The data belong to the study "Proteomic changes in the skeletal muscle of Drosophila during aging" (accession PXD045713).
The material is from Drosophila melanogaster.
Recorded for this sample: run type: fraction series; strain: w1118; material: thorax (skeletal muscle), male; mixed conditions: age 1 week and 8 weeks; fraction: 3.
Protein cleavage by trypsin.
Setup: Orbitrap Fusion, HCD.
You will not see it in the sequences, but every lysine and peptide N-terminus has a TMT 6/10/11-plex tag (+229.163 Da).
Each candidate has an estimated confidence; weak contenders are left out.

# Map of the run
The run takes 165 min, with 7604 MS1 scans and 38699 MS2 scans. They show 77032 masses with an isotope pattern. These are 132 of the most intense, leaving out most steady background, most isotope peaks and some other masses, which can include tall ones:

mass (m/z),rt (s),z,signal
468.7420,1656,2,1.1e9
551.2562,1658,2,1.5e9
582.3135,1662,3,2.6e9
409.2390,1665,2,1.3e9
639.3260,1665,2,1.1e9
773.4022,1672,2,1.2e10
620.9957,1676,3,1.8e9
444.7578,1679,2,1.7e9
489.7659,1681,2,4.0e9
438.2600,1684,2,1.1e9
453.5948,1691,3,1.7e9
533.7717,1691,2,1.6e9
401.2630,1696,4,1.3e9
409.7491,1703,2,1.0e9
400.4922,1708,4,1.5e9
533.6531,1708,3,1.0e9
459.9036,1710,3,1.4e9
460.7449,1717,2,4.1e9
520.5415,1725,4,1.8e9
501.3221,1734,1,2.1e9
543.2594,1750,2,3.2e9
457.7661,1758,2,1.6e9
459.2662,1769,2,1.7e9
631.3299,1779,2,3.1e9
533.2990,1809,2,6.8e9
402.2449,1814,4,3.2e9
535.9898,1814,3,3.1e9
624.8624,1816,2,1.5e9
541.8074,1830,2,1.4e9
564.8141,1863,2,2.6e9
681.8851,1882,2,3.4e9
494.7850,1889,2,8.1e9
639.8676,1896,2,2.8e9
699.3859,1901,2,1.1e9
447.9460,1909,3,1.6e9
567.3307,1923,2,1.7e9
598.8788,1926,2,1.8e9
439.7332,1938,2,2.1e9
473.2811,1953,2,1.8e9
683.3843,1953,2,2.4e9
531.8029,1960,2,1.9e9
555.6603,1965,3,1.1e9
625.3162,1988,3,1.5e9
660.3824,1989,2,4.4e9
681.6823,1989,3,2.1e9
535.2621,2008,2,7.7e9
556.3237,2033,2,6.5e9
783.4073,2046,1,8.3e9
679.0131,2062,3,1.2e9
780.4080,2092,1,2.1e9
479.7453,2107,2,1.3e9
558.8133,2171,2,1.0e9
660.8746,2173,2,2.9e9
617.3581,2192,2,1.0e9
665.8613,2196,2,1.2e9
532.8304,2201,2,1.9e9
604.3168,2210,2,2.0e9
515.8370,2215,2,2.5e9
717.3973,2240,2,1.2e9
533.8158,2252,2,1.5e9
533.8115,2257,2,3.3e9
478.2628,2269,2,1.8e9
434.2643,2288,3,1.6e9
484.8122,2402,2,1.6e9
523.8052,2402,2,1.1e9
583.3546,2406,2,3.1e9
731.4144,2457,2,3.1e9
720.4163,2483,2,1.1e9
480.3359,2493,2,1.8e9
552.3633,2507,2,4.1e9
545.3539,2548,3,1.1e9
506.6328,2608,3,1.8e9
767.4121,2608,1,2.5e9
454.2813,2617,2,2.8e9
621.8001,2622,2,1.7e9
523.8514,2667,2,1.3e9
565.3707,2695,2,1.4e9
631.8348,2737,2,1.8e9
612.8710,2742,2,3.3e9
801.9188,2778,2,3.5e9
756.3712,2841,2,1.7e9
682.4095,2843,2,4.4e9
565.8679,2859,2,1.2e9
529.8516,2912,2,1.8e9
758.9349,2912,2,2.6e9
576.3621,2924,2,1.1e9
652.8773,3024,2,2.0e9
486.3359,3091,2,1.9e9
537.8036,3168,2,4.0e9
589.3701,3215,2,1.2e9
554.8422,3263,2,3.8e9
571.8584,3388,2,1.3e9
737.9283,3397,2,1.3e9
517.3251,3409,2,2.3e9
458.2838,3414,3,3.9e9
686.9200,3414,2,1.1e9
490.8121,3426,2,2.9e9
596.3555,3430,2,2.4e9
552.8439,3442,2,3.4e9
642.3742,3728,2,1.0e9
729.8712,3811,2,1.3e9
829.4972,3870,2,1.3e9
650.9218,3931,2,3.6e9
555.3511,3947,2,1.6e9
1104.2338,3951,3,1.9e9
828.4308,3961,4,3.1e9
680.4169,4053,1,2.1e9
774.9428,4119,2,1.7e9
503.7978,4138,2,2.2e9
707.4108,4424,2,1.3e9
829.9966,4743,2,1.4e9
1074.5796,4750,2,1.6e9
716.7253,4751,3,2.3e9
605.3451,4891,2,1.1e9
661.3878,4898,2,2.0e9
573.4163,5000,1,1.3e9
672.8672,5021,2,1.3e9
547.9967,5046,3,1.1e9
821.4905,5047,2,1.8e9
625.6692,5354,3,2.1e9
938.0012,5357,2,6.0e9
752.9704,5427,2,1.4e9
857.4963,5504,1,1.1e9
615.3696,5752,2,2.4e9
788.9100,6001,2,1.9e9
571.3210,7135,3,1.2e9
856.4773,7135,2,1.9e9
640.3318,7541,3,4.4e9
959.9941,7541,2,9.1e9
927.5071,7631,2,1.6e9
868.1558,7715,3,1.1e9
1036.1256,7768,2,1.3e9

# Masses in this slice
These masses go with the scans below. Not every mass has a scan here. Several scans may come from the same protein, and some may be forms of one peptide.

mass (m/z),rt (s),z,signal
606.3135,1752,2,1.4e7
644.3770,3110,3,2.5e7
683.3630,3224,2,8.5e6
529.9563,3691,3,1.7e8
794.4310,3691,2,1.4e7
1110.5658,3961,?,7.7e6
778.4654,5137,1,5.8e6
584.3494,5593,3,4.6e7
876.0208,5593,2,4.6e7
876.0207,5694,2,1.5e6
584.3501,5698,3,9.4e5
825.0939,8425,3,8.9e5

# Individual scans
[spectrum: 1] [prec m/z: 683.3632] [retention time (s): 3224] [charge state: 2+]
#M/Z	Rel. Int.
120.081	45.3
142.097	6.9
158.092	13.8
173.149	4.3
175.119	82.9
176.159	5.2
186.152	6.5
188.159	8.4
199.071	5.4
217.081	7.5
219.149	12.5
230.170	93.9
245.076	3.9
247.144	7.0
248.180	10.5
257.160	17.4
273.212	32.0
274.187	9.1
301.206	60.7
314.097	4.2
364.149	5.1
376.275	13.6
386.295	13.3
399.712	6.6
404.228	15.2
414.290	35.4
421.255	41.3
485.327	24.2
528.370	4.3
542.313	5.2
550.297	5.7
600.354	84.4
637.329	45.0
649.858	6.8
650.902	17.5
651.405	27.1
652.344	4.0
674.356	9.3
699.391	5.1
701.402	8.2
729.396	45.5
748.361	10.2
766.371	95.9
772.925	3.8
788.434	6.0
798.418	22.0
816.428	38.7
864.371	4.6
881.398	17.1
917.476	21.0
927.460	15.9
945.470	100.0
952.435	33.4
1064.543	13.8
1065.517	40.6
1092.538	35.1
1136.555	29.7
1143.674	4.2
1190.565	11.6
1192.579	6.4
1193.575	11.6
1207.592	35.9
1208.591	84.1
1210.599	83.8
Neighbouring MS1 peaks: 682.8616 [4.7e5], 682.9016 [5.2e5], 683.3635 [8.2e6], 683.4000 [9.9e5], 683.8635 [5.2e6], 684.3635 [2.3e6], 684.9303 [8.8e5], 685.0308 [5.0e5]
Likeliest peptide: ALADESEFVR 0.99
From: Lethal (3) 80Fj, isoform A (l(3)80Fj, Q7PLL6)
Fragment ions: 175.119 y1, 274.187 y2, 421.255 y3, 550.297 y4, 637.329 y5, 766.371 y6, 881.398 y7, 952.435 y8, 1065.517 y9, 301.206 b1, 414.290 b2, 485.327 b3, 600.354 b4, 729.396 b5, 816.428 b6, 945.470 b7, 1092.538 b8, 158.092 y1-NH3, 257.160 y2-NH3, 404.228 y3-NH3, 748.361 y6-H2O, 864.371 y7-NH3, 798.418 b6-H2O, 927.460 b7-H2O, 273.212 a1, 386.295 a2, 701.402 a5, 788.434 a6, 917.476 a7, 1064.543 a8, 674.356 precursor-H2O++, 199.071 internal ES-H2O, 217.081 internal ES, 219.149 internal FV-CO, 245.076 internal DE, 247.144 internal FV, 364.149 internal SEF, 120.081 immonium F, 230.170 cleaved tag

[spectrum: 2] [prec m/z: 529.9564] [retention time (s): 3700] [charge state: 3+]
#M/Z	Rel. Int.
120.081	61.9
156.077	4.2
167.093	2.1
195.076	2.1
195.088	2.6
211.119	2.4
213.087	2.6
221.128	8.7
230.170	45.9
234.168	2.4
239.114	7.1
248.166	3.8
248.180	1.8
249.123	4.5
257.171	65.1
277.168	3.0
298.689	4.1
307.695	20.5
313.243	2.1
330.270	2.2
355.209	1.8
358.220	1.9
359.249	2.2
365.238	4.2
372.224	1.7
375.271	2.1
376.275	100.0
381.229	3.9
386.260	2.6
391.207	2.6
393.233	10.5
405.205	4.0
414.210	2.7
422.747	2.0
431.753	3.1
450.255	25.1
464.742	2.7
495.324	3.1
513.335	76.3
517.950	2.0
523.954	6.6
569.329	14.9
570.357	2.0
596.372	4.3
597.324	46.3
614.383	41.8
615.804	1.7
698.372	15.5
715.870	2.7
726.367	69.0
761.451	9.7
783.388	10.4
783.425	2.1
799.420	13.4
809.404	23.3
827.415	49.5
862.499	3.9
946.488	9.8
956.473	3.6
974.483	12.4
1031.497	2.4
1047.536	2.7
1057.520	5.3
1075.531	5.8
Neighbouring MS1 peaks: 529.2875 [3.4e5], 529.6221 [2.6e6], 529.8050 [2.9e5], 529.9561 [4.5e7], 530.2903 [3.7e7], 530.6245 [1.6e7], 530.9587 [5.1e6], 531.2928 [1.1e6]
Likeliest peptide: YGFETFTHK 0.99
From: Aldehyde dehydrogenase type III, isoform Q (Aldh-III, A0A0C4DHC8)
Fragment ions: 376.275 y1, 513.335 y2, 257.171 y2++, 614.383 y3, 307.695 y3++, 761.451 y4, 381.229 y4++, 862.499 y5, 431.753 y5++, 393.233 b1, 450.255 b2, 597.324 b3, 726.367 b4, 827.415 b5, 974.483 b6, 1075.531 b7, 359.249 y1-NH3, 495.324 y2-H2O, 596.372 y3-H2O, 298.689 y3-H2O++, 372.224 y4-H2O++, 422.747 y5-H2O++, 809.404 b5-H2O, 956.473 b6-H2O, 1057.520 b7-H2O, 365.238 a1, 569.329 a3, 698.372 a4, 799.420 a5, 946.488 a6, 1047.536 a7, 523.954 precursor-H2O+++, 211.119 internal TH-CO, 221.128 internal TF-CO, 239.114 internal TH, 249.123 internal TF, 120.081 immonium F, 230.170 cleaved tag

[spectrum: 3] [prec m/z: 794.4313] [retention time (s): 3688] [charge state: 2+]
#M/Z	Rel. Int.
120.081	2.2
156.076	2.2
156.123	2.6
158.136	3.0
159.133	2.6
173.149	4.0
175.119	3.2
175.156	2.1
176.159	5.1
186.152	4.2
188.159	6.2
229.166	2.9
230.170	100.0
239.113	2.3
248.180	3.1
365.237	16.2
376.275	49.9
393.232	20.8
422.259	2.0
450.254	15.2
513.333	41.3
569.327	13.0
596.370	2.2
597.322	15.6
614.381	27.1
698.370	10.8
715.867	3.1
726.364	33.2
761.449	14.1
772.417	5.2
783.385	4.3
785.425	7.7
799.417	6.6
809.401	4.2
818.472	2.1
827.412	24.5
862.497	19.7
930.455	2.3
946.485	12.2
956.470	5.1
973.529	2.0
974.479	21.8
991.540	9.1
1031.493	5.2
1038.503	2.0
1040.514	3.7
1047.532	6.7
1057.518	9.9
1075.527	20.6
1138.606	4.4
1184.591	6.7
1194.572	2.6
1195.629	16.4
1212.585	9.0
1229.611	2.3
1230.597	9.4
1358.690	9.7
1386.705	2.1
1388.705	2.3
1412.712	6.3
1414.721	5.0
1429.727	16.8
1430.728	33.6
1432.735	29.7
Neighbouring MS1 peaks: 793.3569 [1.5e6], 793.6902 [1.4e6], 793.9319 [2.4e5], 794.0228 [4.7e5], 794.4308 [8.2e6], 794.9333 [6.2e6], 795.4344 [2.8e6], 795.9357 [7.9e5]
The same neutral mass as scan 2, in a different charge state and at about the same time. Recurring here: that scan's b5, b6, b7, y1, y2, y3, y4 and y5.
Likeliest peptide: YGFETFTHK 0.99
From: Aldehyde dehydrogenase type III, isoform Q (Aldh-III, A0A0C4DHC8)
Fragment ions: 376.275 y1, 513.333 y2, 614.381 y3, 761.449 y4, 862.497 y5, 991.540 y6, 1138.606 y7, 1195.629 y8, 393.232 b1, 450.254 b2, 597.322 b3, 726.364 b4, 827.412 b5, 974.479 b6, 1075.527 b7, 1212.585 b8, 596.370 y3-H2O, 973.529 y6-H2O, 809.401 b5-H2O, 956.470 b6-H2O, 1057.518 b7-H2O, 1194.572 b8-H2O, 365.237 a1, 422.259 a2, 569.327 a3, 698.370 a4, 799.417 a5, 946.485 a6, 1047.532 a7, 1184.591 a8, 785.425 precursor-H2O++, 239.113 internal TH, 120.081 immonium F, 230.170 cleaved tag

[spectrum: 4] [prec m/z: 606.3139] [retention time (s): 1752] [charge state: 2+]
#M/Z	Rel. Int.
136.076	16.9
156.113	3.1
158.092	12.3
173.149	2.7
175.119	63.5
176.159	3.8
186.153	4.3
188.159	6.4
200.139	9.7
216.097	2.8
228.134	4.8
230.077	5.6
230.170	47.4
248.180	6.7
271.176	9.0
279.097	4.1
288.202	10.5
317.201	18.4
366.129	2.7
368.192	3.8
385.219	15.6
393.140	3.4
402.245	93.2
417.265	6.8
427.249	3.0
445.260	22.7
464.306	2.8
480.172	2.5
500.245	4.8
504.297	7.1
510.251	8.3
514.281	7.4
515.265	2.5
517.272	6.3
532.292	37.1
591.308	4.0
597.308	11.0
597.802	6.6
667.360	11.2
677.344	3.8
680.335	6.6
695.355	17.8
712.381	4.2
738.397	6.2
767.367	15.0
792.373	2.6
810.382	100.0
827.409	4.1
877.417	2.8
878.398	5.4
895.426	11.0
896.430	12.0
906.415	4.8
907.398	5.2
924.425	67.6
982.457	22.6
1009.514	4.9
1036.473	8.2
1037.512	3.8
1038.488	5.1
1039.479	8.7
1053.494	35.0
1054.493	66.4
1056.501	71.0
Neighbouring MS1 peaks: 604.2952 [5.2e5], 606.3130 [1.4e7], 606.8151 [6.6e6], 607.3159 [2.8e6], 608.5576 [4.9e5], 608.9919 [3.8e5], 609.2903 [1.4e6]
Likeliest peptide: SQSYDNIR 0.99
From: Lethal (3) 80Fj, isoform A (l(3)80Fj, Q7PLL6)
Fragment ions: 175.119 y1, 288.202 y2, 402.245 y3, 517.272 y4, 680.335 y5, 767.367 y6, 895.426 y7, 317.201 b1, 445.260 b2, 532.292 b3, 695.355 b4, 810.382 b5, 924.425 b6, 1037.512 b7, 158.092 y1-NH3, 271.176 y2-NH3, 385.219 y3-NH3, 500.245 y4-NH3, 877.417 y7-H2O, 878.398 y7-NH3, 427.249 b2-H2O, 514.281 b3-H2O, 515.265 b3-NH3, 677.344 b4-H2O, 792.373 b5-H2O, 906.415 b6-H2O, 907.398 b6-NH3, 417.265 a2, 504.297 a3, 667.360 a4, 896.430 a6, 1009.514 a7, 597.308 precursor-H2O++, 597.802 precursor-NH3++, 200.139 internal NI-CO, 216.097 internal QS, 228.134 internal NI, 230.077 internal DN, 279.097 internal YD, 366.129 internal SYD, 393.140 internal YDN, 480.172 internal SYDN, 136.076 immonium Y, 230.170 cleaved tag

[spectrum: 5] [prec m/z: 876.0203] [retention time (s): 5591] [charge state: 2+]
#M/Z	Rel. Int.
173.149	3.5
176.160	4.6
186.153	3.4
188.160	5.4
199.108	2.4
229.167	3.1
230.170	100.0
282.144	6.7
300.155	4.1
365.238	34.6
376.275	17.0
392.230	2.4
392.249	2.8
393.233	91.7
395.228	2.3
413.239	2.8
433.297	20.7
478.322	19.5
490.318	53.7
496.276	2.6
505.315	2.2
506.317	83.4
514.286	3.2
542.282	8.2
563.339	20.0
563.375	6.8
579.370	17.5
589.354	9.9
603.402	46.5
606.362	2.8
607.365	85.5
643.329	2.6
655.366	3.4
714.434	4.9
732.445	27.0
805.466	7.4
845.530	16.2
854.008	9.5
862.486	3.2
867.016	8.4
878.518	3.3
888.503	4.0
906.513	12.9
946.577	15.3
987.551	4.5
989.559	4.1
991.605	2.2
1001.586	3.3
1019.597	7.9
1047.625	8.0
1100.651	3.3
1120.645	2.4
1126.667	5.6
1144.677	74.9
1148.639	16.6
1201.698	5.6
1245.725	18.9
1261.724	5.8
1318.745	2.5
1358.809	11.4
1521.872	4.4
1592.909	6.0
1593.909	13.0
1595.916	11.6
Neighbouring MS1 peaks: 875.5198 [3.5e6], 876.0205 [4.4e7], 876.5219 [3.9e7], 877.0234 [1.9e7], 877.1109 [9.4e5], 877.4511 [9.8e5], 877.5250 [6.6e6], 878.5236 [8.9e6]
Likeliest peptide: YLTPTTLELGGK 0.99
From: Aldehyde dehydrogenase type III, isoform Q (Aldh-III, A0A0C4DHC8)
Fragment ions: 376.275 y1, 433.297 y2, 490.318 y3, 603.402 y4, 732.445 y5, 845.530 y6, 946.577 y7, 1047.625 y8, 1144.677 y9, 1245.725 y10, 1358.809 y11, 393.233 b1, 506.317 b2, 607.365 b3, 805.466 b5, 906.513 b6, 1019.597 b7, 1148.639 b8, 1261.724 b9, 1318.745 b10, 714.434 y5-H2O, 1126.667 y9-H2O, 589.354 b3-H2O, 888.503 b6-H2O, 1001.586 b7-H2O, 365.238 a1, 478.322 a2, 579.370 a3, 878.518 a6, 991.605 a7, 1120.645 a8, 867.016 precursor-H2O++, 199.108 internal TP, 282.144 internal TPT-H2O, 300.155 internal TPT, 413.239 internal LTPT, 542.282 internal PTTLE, 655.366 internal PTTLEL, 230.170 cleaved tag

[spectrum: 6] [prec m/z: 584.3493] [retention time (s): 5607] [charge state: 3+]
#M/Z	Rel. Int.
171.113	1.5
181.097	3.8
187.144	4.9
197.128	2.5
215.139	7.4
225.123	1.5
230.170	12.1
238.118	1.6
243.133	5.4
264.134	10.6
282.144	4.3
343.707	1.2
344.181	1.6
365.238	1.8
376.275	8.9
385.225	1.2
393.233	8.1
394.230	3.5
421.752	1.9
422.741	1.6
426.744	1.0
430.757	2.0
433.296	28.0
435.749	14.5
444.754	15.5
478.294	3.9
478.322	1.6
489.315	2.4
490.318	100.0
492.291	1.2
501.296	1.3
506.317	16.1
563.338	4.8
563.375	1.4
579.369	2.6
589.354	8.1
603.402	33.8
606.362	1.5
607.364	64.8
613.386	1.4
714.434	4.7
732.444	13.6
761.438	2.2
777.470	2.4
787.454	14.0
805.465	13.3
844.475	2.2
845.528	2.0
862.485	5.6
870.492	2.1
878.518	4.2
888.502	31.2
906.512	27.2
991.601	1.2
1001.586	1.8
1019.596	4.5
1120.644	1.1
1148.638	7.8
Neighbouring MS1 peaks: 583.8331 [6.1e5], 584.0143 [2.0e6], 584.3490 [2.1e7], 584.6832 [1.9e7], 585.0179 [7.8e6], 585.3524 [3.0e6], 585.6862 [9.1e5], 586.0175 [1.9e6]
Same neutral mass as scan 5, at another charge and at about the same time. Recurring here: scan 5's b7, b8, y1, y2, y3, y4, y5 and y6.
Likeliest peptide: YLTPTTLELGGK 0.99
From: Aldehyde dehydrogenase type III, isoform Q (Aldh-III, A0A0C4DHC8)
Fragment ions: 376.275 y1, 433.296 y2, 490.318 y3, 603.402 y4, 732.444 y5, 845.528 y6, 393.233 b1, 506.317 b2, 607.364 b3, 805.465 b5, 906.512 b6, 1019.596 b7, 1148.638 b8, 714.434 y5-H2O, 589.354 b3-H2O, 787.454 b5-H2O, 888.502 b6-H2O, 1001.586 b7-H2O, 365.238 a1, 478.322 a2, 579.369 a3, 777.470 a5, 878.518 a6, 991.601 a7, 1120.644 a8, 171.113 internal LG, 187.144 internal LT-CO, 197.128 internal LT-H2O, 215.139 internal LT, 225.123 internal LE-H2O, 243.133 internal LE, 344.181 internal TLE, 230.170 cleaved tag

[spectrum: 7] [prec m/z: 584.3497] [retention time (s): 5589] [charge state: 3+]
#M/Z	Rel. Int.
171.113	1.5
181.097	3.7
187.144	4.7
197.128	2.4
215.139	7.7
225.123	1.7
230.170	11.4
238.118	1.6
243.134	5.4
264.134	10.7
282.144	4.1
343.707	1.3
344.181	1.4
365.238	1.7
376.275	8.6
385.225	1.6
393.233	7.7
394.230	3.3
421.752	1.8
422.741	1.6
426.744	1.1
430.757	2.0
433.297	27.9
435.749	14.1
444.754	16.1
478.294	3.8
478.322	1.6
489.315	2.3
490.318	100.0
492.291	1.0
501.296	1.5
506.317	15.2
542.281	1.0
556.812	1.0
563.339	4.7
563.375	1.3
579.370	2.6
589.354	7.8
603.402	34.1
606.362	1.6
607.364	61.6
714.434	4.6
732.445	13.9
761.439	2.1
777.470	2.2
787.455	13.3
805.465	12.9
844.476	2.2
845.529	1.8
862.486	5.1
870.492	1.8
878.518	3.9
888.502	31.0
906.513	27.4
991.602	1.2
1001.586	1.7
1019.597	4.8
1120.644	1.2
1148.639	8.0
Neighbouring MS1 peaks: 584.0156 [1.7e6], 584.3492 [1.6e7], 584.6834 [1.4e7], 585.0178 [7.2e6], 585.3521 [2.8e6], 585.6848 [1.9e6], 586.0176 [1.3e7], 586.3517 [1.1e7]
Same precursor as scan 6 and at about the same time. Shared peaks include that scan's b7, b8, y1, y2, y3, y4, y5 and y6.
Likeliest peptide: YLTPTTLELGGK 0.99
From: Aldehyde dehydrogenase type III, isoform Q (Aldh-III, A0A0C4DHC8)
Fragment ions: 376.275 y1, 433.297 y2, 490.318 y3, 603.402 y4, 732.445 y5, 845.529 y6, 393.233 b1, 506.317 b2, 607.364 b3, 805.465 b5, 906.513 b6, 1019.597 b7, 1148.639 b8, 714.434 y5-H2O, 589.354 b3-H2O, 787.455 b5-H2O, 888.502 b6-H2O, 1001.586 b7-H2O, 365.238 a1, 478.322 a2, 579.370 a3, 777.470 a5, 878.518 a6, 991.602 a7, 1120.644 a8, 171.113 internal LG, 187.144 internal LT-CO, 197.128 internal LT-H2O, 215.139 internal LT, 225.123 internal LE-H2O, 243.134 internal LE, 344.181 internal TLE, 542.281 internal PTTLE, 230.170 cleaved tag

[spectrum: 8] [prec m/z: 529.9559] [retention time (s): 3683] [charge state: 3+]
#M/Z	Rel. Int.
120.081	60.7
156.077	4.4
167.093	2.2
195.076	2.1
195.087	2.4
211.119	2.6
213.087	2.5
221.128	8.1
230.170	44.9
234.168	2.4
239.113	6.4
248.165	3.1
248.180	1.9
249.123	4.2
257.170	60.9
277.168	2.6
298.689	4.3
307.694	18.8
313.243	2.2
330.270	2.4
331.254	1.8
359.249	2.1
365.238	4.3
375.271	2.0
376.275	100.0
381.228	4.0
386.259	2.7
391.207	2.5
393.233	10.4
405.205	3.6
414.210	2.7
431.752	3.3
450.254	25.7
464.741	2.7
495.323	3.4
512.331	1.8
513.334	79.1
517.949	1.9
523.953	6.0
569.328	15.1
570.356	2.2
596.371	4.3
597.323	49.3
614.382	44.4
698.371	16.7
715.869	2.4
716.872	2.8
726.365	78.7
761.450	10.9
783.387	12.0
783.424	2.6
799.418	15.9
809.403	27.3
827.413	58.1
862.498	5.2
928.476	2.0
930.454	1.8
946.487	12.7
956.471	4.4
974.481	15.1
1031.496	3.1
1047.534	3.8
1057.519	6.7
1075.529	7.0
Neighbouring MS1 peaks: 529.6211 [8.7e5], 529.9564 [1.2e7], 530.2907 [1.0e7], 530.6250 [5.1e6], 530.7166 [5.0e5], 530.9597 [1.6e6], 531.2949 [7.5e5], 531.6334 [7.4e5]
The same precursor as scan 2 and at about the same time. Shared peaks include scan 2's y2, y2++, y3, y3++, y4, y4++, y5 and y5++.
Likeliest peptide: YGFETFTHK 0.99
From: Aldehyde dehydrogenase type III, isoform Q (Aldh-III, A0A0C4DHC8)
Fragment ions: 376.275 y1, 513.334 y2, 257.170 y2++, 614.382 y3, 307.694 y3++, 761.450 y4, 381.228 y4++, 862.498 y5, 431.752 y5++, 393.233 b1, 450.254 b2, 597.323 b3, 726.365 b4, 827.413 b5, 974.481 b6, 1075.529 b7, 359.249 y1-NH3, 495.323 y2-H2O, 596.371 y3-H2O, 298.689 y3-H2O++, 809.403 b5-H2O, 956.471 b6-H2O, 1057.519 b7-H2O, 365.238 a1, 569.328 a3, 698.371 a4, 799.418 a5, 946.487 a6, 1047.534 a7, 523.953 precursor-H2O+++, 211.119 internal TH-CO, 221.128 internal TF-CO, 239.113 internal TH, 249.123 internal TF, 120.081 immonium F, 230.170 cleaved tag

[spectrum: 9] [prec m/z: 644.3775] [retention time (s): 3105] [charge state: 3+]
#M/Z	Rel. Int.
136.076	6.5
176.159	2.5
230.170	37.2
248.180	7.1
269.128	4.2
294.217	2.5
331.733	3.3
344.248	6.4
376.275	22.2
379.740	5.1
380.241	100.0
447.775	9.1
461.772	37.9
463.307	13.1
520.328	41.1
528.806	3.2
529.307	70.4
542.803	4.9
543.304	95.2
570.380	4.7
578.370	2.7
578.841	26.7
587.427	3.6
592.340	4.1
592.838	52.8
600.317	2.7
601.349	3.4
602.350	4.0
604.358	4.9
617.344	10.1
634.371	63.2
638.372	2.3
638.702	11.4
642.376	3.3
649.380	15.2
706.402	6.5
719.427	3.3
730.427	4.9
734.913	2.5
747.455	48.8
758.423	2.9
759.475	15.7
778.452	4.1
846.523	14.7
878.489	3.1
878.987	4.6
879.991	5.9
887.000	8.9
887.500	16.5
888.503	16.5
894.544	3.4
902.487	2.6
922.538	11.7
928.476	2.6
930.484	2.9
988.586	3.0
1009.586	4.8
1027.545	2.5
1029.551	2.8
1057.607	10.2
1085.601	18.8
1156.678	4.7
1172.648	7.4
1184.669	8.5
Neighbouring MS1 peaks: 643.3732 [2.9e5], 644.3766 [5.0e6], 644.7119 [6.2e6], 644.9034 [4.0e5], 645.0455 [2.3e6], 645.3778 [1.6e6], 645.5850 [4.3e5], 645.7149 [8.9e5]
Likeliest peptide: KGDYYVLNGSK 0.99
From: Isovaleryl-CoA dehydrogenase, mitochondrial (Ivd, Q9VSL9)
Fragment ions: 376.275 y1, 463.307 y2, 520.328 y3, 634.371 y4, 747.455 y5, 846.523 y6, 1009.586 y7, 1172.648 y8, 587.427 b1, 294.217 b1++, 759.475 b3, 380.241 b3++, 922.538 b4, 461.772 b4++, 1085.601 b5, 543.304 b5++, 1184.669 b6, 592.838 b6++, 649.380 b7++, 706.402 b8++, 734.913 b9++, 617.344 y4-NH3, 730.427 y5-NH3, 894.544 a4, 1057.607 a5, 1156.678 a6, 638.372 precursor-H2O+++, 638.702 precursor-NH3+++, 136.076 immonium Y, 230.170 cleaved tag

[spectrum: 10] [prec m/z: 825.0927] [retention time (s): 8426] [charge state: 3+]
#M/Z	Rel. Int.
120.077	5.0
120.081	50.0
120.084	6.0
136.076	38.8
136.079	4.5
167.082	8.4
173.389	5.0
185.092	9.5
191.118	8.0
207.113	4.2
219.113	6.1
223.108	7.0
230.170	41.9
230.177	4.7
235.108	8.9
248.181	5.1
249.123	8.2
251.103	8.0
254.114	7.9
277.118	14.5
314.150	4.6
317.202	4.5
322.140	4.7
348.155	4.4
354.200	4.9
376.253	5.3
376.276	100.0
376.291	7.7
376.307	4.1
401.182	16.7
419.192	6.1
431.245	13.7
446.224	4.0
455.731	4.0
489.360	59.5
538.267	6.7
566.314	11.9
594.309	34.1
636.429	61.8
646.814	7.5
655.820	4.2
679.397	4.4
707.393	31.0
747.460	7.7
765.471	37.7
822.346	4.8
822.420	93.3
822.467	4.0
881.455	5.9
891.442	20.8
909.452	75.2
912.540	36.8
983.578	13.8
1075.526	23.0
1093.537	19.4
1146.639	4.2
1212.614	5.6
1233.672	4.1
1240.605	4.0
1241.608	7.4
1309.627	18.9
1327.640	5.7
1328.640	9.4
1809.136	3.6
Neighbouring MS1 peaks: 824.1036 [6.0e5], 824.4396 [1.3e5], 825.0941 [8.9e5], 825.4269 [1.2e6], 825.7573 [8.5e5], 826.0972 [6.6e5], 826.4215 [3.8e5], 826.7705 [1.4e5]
Likeliest peptide: SNYLDSPSFSYAFEFLK 0.99
From: Lethal (3) 80Fj, isoform A (l(3)80Fj, Q7PLL6)
Fragment ions: 376.276 y1, 489.360 y2, 636.429 y3, 765.471 y4, 912.540 y5, 983.578 y6, 1146.639 y7, 1233.672 y8, 317.202 b1, 431.245 b2, 594.309 b3, 707.393 b4, 822.420 b5, 909.452 b6, 1093.537 b8, 1240.605 b9, 1327.640 b10, 747.460 y4-H2O, 891.442 b6-H2O, 1075.526 b8-H2O, 1309.627 b10-H2O, 566.314 a3, 679.397 a4, 881.455 a6, 1212.614 a9, 167.082 internal SP-H2O, 185.092 internal SP, 191.118 internal AF-CO, 207.113 internal SF-CO, 219.113 internal AF, 223.108 internal SY-CO, 235.108 internal SF, 249.123 internal FE-CO, 251.103 internal SY, 277.118 internal FE, 322.140 internal SFS, 348.155 internal AFE, 419.192 internal SPSF, 120.081 immonium F, 136.076 immonium Y, 230.170 cleaved tag

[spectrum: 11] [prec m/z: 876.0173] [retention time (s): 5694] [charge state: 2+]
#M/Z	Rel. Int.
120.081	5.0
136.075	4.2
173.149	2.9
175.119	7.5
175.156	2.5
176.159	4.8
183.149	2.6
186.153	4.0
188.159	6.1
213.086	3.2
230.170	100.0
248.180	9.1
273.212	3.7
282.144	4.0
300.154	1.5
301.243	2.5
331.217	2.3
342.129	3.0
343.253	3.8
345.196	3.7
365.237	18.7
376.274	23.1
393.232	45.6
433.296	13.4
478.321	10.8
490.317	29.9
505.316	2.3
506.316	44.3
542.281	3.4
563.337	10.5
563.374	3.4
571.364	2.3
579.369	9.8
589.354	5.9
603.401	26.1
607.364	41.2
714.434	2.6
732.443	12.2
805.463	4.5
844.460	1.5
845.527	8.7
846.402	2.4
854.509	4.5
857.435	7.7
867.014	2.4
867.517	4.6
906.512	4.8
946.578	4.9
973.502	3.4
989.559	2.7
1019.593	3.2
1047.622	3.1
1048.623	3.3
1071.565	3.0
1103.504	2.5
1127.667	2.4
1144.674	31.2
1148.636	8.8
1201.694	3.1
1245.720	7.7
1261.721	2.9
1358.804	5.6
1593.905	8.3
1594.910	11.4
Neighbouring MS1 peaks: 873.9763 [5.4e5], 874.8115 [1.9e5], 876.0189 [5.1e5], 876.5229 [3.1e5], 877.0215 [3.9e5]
The same precursor as scan 5, but 2 min later. Recurring here: that scan's y4, y5, y6, y7, y8, y9, y10 and y11.
Likeliest peptide: YLTPTTLELGGK 0.99
From: Aldehyde dehydrogenase type III, isoform Q (Aldh-III, A0A0C4DHC8)
Fragment ions: 376.274 y1, 433.296 y2, 490.317 y3, 603.401 y4, 732.443 y5, 845.527 y6, 946.578 y7, 1047.622 y8, 1144.674 y9, 1245.720 y10, 1358.804 y11, 393.232 b1, 506.316 b2, 607.364 b3, 805.463 b5, 906.512 b6, 1019.593 b7, 1148.636 b8, 1261.721 b9, 714.434 y5-H2O, 589.354 b3-H2O, 365.237 a1, 478.321 a2, 579.369 a3, 867.014 precursor-H2O++, 282.144 internal TPT-H2O, 300.154 internal TPT, 542.281 internal PTTLE, 136.075 immonium Y, 230.170 cleaved tag, 867.517 precursor-H2O++ 13C, 1048.623 y8 13C

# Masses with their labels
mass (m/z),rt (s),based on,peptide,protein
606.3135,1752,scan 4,SQSYDNIR,l(3)80Fj
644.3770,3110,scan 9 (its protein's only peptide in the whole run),KGDYYVLNGSK,Ivd (rests on one peptide)
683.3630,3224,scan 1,ALADESEFVR,l(3)80Fj
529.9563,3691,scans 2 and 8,YGFETFTHK,Aldh-III
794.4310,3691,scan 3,YGFETFTHK,Aldh-III
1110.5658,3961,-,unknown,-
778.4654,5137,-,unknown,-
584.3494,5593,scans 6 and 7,YLTPTTLELGGK,Aldh-III
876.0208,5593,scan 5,YLTPTTLELGGK,Aldh-III
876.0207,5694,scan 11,YLTPTTLELGGK,Aldh-III
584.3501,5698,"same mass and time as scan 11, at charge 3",YLTPTTLELGGK,Aldh-III
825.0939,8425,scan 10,SNYLDSPSFSYAFEFLK,l(3)80Fj

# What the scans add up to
- Scans 1, 4 and 10: 3 peptides of Lethal (3) 80Fj, isoform A (l(3)80Fj, Q7PLL6). These scans cover residues 944-960, 1267-1274 and 1743-1752 of its 2630 residues.
- Scans 2, 3, 5, 6, 7, 8 and 11: 2 peptides of Aldehyde dehydrogenase type III, isoform Q (Aldh-III, A0A0C4DHC8). These scans cover residues 269-280 and 483-491 of its 564 residues.